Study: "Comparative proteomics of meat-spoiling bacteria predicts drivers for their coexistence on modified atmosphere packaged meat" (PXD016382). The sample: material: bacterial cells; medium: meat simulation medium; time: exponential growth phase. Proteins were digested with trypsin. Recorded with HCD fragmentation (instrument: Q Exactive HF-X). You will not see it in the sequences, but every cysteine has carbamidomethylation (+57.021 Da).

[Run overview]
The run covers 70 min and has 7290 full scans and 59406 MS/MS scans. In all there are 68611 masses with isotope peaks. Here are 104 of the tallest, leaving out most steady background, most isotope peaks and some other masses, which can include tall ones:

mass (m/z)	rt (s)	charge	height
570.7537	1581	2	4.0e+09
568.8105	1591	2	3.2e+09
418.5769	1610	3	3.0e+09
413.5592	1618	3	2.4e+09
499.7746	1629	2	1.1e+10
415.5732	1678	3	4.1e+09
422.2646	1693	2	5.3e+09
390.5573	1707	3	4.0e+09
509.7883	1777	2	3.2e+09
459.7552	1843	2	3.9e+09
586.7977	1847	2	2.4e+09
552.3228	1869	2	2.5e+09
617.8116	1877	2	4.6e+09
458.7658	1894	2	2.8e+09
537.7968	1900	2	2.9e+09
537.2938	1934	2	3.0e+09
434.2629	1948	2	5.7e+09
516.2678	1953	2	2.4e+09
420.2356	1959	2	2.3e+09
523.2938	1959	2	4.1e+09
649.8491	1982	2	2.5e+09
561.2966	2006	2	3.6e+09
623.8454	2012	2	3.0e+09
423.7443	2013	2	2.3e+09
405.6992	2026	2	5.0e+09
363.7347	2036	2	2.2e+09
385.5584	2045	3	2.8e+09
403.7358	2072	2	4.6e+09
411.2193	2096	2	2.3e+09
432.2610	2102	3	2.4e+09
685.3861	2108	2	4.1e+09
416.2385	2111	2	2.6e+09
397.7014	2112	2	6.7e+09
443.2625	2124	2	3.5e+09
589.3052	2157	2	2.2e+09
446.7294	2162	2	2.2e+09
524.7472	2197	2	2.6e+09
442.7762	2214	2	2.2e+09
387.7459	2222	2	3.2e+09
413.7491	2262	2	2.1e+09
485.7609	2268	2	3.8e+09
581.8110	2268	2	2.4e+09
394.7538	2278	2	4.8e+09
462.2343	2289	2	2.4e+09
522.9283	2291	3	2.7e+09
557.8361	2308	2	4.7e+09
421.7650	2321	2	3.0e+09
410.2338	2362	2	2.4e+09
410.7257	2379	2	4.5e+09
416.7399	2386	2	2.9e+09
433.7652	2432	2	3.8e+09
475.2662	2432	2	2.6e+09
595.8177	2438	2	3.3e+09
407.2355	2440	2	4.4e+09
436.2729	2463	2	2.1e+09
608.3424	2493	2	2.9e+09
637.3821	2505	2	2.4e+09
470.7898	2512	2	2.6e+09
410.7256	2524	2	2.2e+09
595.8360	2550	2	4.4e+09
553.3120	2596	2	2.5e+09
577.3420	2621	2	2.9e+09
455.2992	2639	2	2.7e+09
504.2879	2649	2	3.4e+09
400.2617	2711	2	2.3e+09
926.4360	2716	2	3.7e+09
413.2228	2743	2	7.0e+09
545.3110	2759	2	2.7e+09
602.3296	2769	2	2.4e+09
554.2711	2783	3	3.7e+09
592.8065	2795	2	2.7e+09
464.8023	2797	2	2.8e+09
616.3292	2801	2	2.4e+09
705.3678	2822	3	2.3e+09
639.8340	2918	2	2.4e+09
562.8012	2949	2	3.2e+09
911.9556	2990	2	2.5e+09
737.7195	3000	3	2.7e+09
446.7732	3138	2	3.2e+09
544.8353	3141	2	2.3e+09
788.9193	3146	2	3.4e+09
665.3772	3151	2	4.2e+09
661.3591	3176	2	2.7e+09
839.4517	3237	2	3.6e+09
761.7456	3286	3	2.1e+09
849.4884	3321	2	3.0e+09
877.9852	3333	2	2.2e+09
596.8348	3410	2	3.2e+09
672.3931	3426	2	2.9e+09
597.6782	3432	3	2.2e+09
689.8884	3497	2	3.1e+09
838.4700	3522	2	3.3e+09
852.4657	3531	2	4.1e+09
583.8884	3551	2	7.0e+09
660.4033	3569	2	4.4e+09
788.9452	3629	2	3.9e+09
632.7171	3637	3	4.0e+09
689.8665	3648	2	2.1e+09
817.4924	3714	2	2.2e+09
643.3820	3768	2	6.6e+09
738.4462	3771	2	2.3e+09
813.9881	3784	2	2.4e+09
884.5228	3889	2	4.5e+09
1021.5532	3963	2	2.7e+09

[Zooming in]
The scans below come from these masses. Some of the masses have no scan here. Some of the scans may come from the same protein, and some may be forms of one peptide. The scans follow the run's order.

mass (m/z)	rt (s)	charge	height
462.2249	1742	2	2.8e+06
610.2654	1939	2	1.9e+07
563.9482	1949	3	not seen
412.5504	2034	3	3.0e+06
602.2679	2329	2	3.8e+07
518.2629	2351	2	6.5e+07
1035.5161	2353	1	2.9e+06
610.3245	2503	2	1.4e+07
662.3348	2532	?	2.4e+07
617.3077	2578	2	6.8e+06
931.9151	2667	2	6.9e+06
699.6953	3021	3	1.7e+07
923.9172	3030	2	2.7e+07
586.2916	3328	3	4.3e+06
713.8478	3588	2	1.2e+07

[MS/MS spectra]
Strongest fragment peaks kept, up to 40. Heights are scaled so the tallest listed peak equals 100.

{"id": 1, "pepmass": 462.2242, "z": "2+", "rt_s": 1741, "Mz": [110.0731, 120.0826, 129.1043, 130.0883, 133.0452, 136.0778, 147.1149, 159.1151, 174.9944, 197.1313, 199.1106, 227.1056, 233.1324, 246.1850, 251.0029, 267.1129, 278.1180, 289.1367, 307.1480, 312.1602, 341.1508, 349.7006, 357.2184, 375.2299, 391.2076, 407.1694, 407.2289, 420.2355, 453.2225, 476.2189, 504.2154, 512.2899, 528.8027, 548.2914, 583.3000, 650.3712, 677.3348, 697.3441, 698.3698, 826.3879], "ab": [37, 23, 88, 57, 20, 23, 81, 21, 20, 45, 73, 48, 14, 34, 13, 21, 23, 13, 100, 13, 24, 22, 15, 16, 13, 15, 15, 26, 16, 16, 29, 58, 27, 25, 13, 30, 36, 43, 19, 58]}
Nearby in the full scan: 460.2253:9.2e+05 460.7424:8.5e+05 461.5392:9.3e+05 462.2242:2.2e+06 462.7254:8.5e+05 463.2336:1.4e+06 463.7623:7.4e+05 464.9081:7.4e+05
Assigned peaks: 147.1149 [y1 +K], 307.1480 [y2 +C], 420.2355 [y3 +I], 583.3000 [y4 +Y], 697.3441 [y5 +N], 826.3879 [y6 +E], 227.1056 [b2 +PE], 341.1508 [b3 +N], 504.2154 [b4 +Y], 129.1043 [y1-H2O], 130.0883 [y1-NH3], 289.1367 [y2-H2O], 199.1106 [a2], 476.2189 [a4], 453.2225 [precursor-H2O^2], 278.1180 [int. NY], 133.0452 [imm C(cam)], 136.0778 [imm Y]
Peptide: PENYICK (0.99)
Protein: Collagenase-like protease (yrrO, A0A1D2LTC6)

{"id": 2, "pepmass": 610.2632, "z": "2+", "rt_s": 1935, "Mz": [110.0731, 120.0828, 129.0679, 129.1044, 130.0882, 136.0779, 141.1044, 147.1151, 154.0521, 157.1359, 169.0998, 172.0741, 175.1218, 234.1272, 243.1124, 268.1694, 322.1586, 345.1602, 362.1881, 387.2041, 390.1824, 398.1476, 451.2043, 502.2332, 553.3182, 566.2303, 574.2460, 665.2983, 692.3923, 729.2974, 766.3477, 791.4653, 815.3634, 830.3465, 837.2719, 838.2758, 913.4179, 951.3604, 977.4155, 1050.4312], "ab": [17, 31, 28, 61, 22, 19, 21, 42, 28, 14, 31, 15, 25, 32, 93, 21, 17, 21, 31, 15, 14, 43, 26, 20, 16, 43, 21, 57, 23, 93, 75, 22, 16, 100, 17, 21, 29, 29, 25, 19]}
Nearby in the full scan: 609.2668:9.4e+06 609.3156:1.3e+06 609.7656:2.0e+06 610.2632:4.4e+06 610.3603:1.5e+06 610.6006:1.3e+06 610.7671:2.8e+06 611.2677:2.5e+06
Assigned peaks: 175.1218 [y1 +R], 322.1586 [y2 +M[+15.9949]], 451.2043 [y3 +E], 566.2303 [y4 +D], 729.2974 [y5 +Y], 830.3465 [y6 +T], 977.4155 [y7 +F], 129.0679 [b2 +AG], 243.1124 [b3 +N], 390.1824 [b4 +F], 387.2041 [y3-CH4SO], 502.2332 [y4-CH4SO], 665.2983 [y5-CH4SO], 766.3477 [y6-CH4SO], 913.4179 [y7-CH4SO], 362.1881 [a4], 120.0828 [imm F], 136.0779 [imm Y]
Peptide: AGNFTYDEM[+15.9949]R (0.99)
Protein: Collagenase-like protease (yrrO, A0A1D2LTC6)

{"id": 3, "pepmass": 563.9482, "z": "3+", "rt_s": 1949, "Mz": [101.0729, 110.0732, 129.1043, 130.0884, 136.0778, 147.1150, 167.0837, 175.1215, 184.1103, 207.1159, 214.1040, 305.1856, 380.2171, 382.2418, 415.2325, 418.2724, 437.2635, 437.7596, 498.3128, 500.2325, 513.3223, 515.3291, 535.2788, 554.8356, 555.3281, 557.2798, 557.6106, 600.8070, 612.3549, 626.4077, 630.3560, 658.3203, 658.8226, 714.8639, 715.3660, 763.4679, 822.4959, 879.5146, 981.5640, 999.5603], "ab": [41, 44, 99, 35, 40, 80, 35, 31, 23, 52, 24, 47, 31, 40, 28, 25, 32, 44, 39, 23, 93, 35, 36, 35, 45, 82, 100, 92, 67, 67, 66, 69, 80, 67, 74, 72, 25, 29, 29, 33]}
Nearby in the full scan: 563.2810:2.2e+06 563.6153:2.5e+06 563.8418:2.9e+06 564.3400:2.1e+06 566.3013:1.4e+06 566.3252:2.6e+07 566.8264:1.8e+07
Assigned peaks: 175.1215 [y1 +R], 380.2171 [y6^2], 658.3203 [y11^2], 714.8639 [y12^2 +L], 557.2798 [precursor-H2O^3], 557.6106 [precursor-NH3^3], 110.0732 [imm H], 658.8226 [y11^2 13C], 715.3660 [y12^2 13C]
Peptide: CVLSNHMSKRDANR via the M+2 peak (0.65)
Protein: Collagenase-like protease (yrrO, A0A1D2LTC6), if the peptide is right

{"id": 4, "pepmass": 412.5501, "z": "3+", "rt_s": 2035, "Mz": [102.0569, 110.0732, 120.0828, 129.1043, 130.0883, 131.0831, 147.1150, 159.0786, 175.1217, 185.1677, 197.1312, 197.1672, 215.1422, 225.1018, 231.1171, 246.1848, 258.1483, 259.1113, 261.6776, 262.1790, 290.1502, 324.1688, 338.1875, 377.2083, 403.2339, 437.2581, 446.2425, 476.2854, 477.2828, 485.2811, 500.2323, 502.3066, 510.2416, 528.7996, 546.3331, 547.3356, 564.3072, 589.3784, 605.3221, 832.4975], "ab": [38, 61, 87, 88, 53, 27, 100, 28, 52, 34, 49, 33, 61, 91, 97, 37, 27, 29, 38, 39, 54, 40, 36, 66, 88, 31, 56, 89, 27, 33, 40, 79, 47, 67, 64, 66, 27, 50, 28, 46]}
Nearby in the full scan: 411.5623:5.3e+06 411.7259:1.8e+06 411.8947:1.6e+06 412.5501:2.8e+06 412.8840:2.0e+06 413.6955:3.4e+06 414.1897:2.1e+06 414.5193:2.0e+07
Assigned peaks: 175.1217 [y1 +R], 510.2416 [y4 +TSM[+15.9949]], 500.2323 [b4], 110.0732 [imm H], 120.0828 [imm F]
Peptide: HFSQIITSM[+15.9949]R (0.60)
Protein: Collagenase-like protease (yrrO, A0A1D2LTC6), if the peptide is right

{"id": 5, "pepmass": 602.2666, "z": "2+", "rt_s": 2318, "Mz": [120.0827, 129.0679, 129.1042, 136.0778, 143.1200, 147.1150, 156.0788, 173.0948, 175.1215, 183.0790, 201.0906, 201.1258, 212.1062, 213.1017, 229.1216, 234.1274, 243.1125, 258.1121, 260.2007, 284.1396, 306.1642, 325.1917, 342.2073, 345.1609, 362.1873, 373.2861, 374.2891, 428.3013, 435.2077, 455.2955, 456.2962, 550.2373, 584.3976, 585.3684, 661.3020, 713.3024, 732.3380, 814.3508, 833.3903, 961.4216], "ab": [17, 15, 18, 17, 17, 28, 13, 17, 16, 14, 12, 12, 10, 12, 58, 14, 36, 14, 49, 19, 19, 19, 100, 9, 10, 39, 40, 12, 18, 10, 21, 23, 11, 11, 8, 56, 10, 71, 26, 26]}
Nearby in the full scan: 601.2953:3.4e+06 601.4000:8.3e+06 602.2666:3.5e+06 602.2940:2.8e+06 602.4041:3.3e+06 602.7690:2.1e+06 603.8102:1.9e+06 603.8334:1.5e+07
Compared with scan 2, the neutral mass is about 15.99 Da lighter. The peaks in common include that scan's b2, b3 and y1. Shifted by that mass: that scan's y2 to 306.1642, y3 to 435.2077, y4 to 550.2373, y5 to 713.3024, y6 to 814.3508.
Assigned peaks: 175.1215 [y1 +R], 306.1642 [y2 +M], 435.2077 [y3 +E], 550.2373 [y4 +D], 713.3024 [y5 +Y], 814.3508 [y6 +T], 961.4216 [y7 +F], 129.0679 [b2 +AG], 243.1125 [b3 +N], 120.0827 [imm F], 136.0778 [imm Y]
Peptide: AGNFTYDEMR (0.99)
Protein: Collagenase-like protease (yrrO, A0A1D2LTC6)

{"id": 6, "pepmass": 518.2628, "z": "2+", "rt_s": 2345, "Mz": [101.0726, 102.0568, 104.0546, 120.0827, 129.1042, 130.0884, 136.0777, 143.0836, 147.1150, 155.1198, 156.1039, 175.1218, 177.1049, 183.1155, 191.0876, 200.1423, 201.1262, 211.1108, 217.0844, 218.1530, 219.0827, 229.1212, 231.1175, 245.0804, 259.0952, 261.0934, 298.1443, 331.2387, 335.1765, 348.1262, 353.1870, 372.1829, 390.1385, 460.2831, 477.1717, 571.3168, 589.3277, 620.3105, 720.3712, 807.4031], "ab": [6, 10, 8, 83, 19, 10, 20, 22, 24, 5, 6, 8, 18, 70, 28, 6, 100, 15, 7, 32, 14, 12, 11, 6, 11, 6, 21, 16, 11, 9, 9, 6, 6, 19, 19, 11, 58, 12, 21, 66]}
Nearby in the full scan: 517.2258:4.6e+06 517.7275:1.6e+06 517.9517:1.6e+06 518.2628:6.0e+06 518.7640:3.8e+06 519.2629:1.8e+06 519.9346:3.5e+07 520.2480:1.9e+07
Assigned peaks: 147.1150 [y1 +K], 218.1530 [y2 +A], 331.2387 [y3 +I], 460.2831 [y4 +E], 589.3277 [y5 +E], 720.3712 [y6 +M], 807.4031 [y7 +S], 229.1212 [b2 +EV], 129.1042 [y1-H2O], 130.0884 [y1-NH3], 200.1423 [y2-H2O], 571.3168 [y5-H2O], 211.1108 [b2-H2O], 298.1443 [b3-H2O], 102.0568 [a1], 201.1262 [a2], 191.0876 [int. SM-CO], 219.0827 [int. SM], 259.0952 [int. EE], 261.0934 [int. ME], 348.1262 [int. SME], 372.1829 [int. EEI], 390.1385 [int. MEE], 477.1717 [int. SMEE], 104.0546 [imm M]
Peptide: EVSMEEIAK (0.99)
Protein: Collagenase-like protease (yrrO, A0A1D2LTC6)

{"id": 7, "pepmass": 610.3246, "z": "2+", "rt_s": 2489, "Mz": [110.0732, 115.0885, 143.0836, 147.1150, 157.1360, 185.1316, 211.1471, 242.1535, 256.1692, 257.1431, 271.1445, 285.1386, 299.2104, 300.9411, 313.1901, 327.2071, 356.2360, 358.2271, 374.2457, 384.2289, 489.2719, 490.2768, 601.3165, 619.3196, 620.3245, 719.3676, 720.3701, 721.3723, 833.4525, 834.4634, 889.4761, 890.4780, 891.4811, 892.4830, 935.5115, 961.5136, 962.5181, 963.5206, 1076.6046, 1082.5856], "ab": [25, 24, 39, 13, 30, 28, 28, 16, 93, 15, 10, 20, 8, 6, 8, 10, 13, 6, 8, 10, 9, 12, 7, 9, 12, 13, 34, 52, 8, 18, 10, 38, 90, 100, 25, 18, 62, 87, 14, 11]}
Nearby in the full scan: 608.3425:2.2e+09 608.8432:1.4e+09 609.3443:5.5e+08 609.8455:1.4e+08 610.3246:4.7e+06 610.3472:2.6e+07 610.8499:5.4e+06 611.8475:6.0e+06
Assigned peaks: 935.5115 [y8], 1082.5856 [y9 +F], 285.1386 [b2 +HF], 257.1431 [a2], 601.3165 [precursor-H2O^2], 110.0732 [imm H]
Peptide: HFSQIITSMR (0.60)
Protein: Collagenase-like protease (yrrO, A0A1D2LTC6), if the peptide is right

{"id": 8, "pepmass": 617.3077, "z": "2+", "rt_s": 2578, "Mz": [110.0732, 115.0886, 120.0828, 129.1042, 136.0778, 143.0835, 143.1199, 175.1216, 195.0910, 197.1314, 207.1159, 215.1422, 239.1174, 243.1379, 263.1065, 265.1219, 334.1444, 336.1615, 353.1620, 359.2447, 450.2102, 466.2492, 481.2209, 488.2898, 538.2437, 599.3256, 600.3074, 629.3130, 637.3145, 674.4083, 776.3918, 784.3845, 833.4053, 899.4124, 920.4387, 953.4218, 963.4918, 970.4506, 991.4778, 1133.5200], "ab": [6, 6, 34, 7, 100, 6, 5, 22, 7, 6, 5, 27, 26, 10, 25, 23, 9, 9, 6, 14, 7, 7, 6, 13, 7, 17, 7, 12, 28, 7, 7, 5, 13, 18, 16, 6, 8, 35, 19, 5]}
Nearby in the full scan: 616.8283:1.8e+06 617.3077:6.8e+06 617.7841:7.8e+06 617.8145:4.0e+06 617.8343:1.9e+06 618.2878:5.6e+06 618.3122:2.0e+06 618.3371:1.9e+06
Assigned peaks: 175.1216 [y1 +R], 466.2492 [y3 +YQ], 629.3130 [y4 +Y], 833.4053 [y6 +GF], 920.4387 [y7 +S], 991.4778 [y8 +A], 243.1379 [b2 +EL], 215.1422 [a2], 120.0828 [imm F], 136.0778 [imm Y]
Peptide: ELASGFYYQR (0.99)
Protein: Collagenase-like protease (yrrO, A0A1D2LTC6)

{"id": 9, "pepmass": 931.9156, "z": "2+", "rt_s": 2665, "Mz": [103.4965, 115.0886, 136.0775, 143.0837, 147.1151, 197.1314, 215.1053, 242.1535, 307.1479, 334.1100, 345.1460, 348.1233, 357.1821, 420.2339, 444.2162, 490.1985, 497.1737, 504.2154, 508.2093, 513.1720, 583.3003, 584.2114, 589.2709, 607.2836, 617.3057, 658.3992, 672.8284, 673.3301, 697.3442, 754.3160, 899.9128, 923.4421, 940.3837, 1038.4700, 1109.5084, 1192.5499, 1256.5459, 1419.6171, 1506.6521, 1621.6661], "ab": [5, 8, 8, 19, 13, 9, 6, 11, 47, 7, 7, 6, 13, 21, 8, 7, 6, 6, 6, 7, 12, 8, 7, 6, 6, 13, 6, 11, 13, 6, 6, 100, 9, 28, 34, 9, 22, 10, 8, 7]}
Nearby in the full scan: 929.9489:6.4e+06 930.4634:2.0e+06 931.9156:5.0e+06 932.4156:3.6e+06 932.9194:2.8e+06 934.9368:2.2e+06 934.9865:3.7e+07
Compared with scan 1, this peptide measures about 939.38 Da heavier. Recurring here: that scan's y1, y2, y3, y4 and y5.
Assigned peaks: 147.1151 [y1 +K], 307.1479 [y2 +C], 420.2339 [y3 +I], 583.3003 [y4 +Y], 697.3442 [y5 +N], 923.4421 [y7 +PE], 1038.4700 [y8 +D], 1109.5084 [y9 +A], 1256.5459 [y10 +M[+15.9949]], 1419.6171 [y11 +Y], 1506.6521 [y12 +S], 1621.6661 [y13 +D], 143.0837 [b2 +AA], 242.1535 [b3 +V], 357.1821 [b4 +D], 444.2162 [b5 +S], 607.2836 [b6 +Y], 754.3160 [b7 +M[+15.9949]], 940.3837 [b9 +AD], 1192.5499 [y10-CH4SO], 589.2709 [b6-H2O], 115.0886 [a2], 899.9128 [precursor-CH4SO^2], 215.1053 [int. VD], 334.1100 [int. M[+15.9949]AD], 497.1737 [int. YM[+15.9949]AD], 504.2154 [int. PENY], 513.1720 [int. DSYM[+15.9949]], 617.3057 [int. PENYI], 136.0775 [imm Y]
Peptide: AAVDSYM[+15.9949]ADPENYICK (0.99)
Protein: Collagenase-like protease (yrrO, A0A1D2LTC6)

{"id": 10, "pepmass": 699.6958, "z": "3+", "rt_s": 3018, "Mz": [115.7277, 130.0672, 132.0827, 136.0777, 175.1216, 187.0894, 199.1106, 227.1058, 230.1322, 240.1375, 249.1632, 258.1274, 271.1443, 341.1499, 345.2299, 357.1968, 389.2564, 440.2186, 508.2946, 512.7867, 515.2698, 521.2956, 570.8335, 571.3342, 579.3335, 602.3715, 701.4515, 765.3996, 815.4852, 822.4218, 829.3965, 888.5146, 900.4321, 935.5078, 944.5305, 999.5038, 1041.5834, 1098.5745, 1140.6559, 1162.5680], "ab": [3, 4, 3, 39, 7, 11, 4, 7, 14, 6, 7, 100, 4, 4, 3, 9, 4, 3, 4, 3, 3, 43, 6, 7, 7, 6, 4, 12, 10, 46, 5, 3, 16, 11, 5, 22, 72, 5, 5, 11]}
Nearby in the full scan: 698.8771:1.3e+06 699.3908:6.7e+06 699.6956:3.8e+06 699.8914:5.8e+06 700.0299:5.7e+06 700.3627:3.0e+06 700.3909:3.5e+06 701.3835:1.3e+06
Assigned peaks: 175.1216 [y1 +R], 345.2299 [y3 +GL], 508.2946 [y4 +Y], 579.3335 [y5 +A], 765.3996 [y7 +GE], 822.4218 [y8 +G], 935.5078 [y9 +I], 1098.5745 [y10 +Y], 829.3965 [b8], 900.4321 [b9 +A], 999.5038 [b10 +V], 1162.5680 [b11 +Y], 136.0777 [imm Y]
Peptide: TAIHYGADAVYIGGEAYGLR (0.99)
Protein: Collagenase-like protease (yrrO, A0A1D2LTC6)
Probable second peptide in the scan: AWVPENVNVTIR (2+), giving 258.1274 [b2], 357.1968 [b3], 389.2564 [y3], 602.3715 [y5], 815.4852 [y7], 944.5305 [y8], 1041.5834 [y9], 1140.6559 [y10]

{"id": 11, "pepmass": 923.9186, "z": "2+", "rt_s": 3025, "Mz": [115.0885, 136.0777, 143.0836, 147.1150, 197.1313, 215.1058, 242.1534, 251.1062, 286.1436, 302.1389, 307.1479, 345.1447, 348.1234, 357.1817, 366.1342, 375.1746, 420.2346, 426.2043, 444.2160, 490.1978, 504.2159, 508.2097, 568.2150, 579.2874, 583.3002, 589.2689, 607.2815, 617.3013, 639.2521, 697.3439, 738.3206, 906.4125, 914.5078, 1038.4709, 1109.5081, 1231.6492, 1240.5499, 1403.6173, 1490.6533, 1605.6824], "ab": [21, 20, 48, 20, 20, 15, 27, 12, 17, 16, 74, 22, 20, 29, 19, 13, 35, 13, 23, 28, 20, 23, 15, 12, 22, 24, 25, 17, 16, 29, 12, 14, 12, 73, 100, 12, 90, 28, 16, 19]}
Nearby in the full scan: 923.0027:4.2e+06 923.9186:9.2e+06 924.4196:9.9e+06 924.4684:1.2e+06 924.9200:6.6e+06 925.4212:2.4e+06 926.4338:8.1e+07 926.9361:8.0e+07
Compared with scan 9, the neutral mass is about 15.99 Da lighter. Shared peaks include scan 9's b6, y1, y2, y3, y4, y5, y8 and y9. Shifted by that mass: scan 9's b7 to 738.3206, y10 to 1240.5499, y11 to 1403.6173, y12 to 1490.6533, y13 to 1605.6824.
Assigned peaks: 147.1150 [y1 +K], 307.1479 [y2 +C], 420.2346 [y3 +I], 583.3002 [y4 +Y], 697.3439 [y5 +N], 1038.4709 [y8 +DPE], 1109.5081 [y9 +A], 1240.5499 [y10 +M], 1403.6173 [y11 +Y], 1490.6533 [y12 +S], 1605.6824 [y13 +D], 143.0836 [b2 +AA], 242.1534 [b3 +V], 357.1817 [b4 +D], 444.2160 [b5 +S], 607.2815 [b6 +Y], 738.3206 [b7 +M], 906.4125 [y7-NH3], 426.2043 [b5-H2O], 589.2689 [b6-H2O], 115.0885 [a2], 579.2874 [a6], 215.1058 [int. VD], 251.1062 [int. SY], 286.1436 [int. AVD], 302.1389 [int. VDS], 348.1234 [int. DSY-H2O], 366.1342 [int. DSY], 504.2159 [int. PENY], 617.3013 [int. PENYI], 136.0777 [imm Y]
Peptide: AAVDSYMADPENYICK (0.99)
Protein: Collagenase-like protease (yrrO, A0A1D2LTC6)

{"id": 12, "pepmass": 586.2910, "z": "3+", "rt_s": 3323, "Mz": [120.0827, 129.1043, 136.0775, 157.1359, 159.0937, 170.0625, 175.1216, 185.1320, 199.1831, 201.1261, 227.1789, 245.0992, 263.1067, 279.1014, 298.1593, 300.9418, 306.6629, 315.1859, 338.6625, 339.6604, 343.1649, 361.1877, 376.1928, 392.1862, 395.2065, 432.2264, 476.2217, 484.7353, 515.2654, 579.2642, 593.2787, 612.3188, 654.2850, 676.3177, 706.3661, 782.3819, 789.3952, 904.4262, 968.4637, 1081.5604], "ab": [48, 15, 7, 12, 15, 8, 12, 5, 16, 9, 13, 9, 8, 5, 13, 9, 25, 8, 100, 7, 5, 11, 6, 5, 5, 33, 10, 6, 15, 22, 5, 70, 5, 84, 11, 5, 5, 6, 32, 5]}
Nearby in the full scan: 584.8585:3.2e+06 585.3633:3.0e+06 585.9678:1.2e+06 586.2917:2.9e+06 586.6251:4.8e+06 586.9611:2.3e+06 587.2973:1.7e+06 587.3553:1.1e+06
Assigned peaks: 175.1216 [y1 +R], 361.1877 [y3 +GE], 432.2264 [y4 +A], 579.2642 [y5 +M[+15.9949]], 676.3177 [y6 +P], 338.6625 [y6^2], 395.2065 [y7^2 +L], 904.4262 [y8 +D], 315.1859 [b2 +WK], 593.2787 [b4 +YD], 706.3661 [b5 +L], 968.4637 [b7 +FD], 484.7353 [b7^2], 1081.5604 [b8 +L], 515.2654 [y5-CH4SO], 612.3188 [y6-CH4SO], 306.6629 [y6-CH4SO^2], 298.1593 [b2-NH3], 476.2217 [b7-NH3^2], 245.0992 [int. PM[+15.9949]], 263.1067 [int. FD], 279.1014 [int. YD], 376.1928 [int. DLF], 392.1862 [int. YDL], 120.0827 [imm F], 136.0775 [imm Y], 159.0937 [imm W]
Peptide: WKYDLFDLPM[+15.9949]AGER (0.99)
Protein: Collagenase-like protease (yrrO, A0A1D2LTC6)

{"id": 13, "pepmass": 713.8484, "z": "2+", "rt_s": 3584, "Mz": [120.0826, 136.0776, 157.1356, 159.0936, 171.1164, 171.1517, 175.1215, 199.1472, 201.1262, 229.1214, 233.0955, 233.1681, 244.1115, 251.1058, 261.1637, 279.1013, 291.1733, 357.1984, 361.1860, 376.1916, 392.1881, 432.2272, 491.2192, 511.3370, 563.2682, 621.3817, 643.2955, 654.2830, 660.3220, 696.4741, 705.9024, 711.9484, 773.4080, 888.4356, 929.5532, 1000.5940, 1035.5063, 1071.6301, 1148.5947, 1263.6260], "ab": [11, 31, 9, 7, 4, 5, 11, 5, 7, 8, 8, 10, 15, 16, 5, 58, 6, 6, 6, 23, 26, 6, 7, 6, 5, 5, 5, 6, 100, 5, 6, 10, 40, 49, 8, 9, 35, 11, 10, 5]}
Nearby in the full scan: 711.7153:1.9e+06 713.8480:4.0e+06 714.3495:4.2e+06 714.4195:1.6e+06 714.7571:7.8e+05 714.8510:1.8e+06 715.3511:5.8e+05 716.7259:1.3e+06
Against scan 12, the neutral mass is about 330.17 Da lighter. Shared peaks include that scan's y1, y3 and y4.
Assigned peaks: 175.1215 [y1 +R], 361.1860 [y3 +GE], 432.2272 [y4 +A], 563.2682 [y5 +M], 660.3220 [y6 +P], 773.4080 [y7 +L], 888.4356 [y8 +D], 1035.5063 [y9 +F], 1148.5947 [y10 +L], 1263.6260 [y11 +D], 279.1013 [b2 +YD], 392.1881 [b3 +L], 654.2830 [b5 +FD], 643.2955 [y6-NH3], 251.1058 [a2], 201.1262 [int. DL-CO], 229.1214 [int. DL], 233.1681 [int. LF-CO], 261.1637 [int. LF], 376.1916 [int. DLF], 491.2192 [int. DLFD], 120.0826 [imm F], 136.0776 [imm Y]
Peptide: YDLFDLPMAGER (0.99)
Protein: Collagenase-like protease (yrrO, A0A1D2LTC6)

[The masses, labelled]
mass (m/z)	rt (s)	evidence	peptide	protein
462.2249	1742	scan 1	PENYICK	yrrO
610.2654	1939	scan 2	AGNFTYDEM[+15.9949]R	yrrO
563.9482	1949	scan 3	CVLSNHMSKRDANR via the M+2 peak (uncertain)	yrrO, if the peptide is right
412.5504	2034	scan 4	HFSQIITSM[+15.9949]R (uncertain)	yrrO, if the peptide is right
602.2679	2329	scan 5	AGNFTYDEMR	yrrO
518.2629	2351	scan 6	EVSMEEIAK	yrrO
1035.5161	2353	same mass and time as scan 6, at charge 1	EVSMEEIAK	yrrO
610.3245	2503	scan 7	HFSQIITSMR (uncertain)	yrrO, if the peptide is right
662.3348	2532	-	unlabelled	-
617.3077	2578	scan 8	ELASGFYYQR	yrrO
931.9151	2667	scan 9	AAVDSYM[+15.9949]ADPENYICK	yrrO
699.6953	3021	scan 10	TAIHYGADAVYIGGEAYGLR	yrrO
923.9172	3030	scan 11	AAVDSYMADPENYICK	yrrO
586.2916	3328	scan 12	WKYDLFDLPM[+15.9949]AGER	yrrO
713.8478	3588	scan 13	YDLFDLPMAGER	yrrO

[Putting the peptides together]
- Scans 1, 2, 5, 6, 8, 9, 10, 11, 12 and 13: 8 peptides of Collagenase-like protease (yrrO, A0A1D2LTC6). These scans cover residues 22-41, 44-53, 147-155, 202-215, 273-288 and 302-311 of its 411 residues. Scans 3, 4 and 7 may belong here too.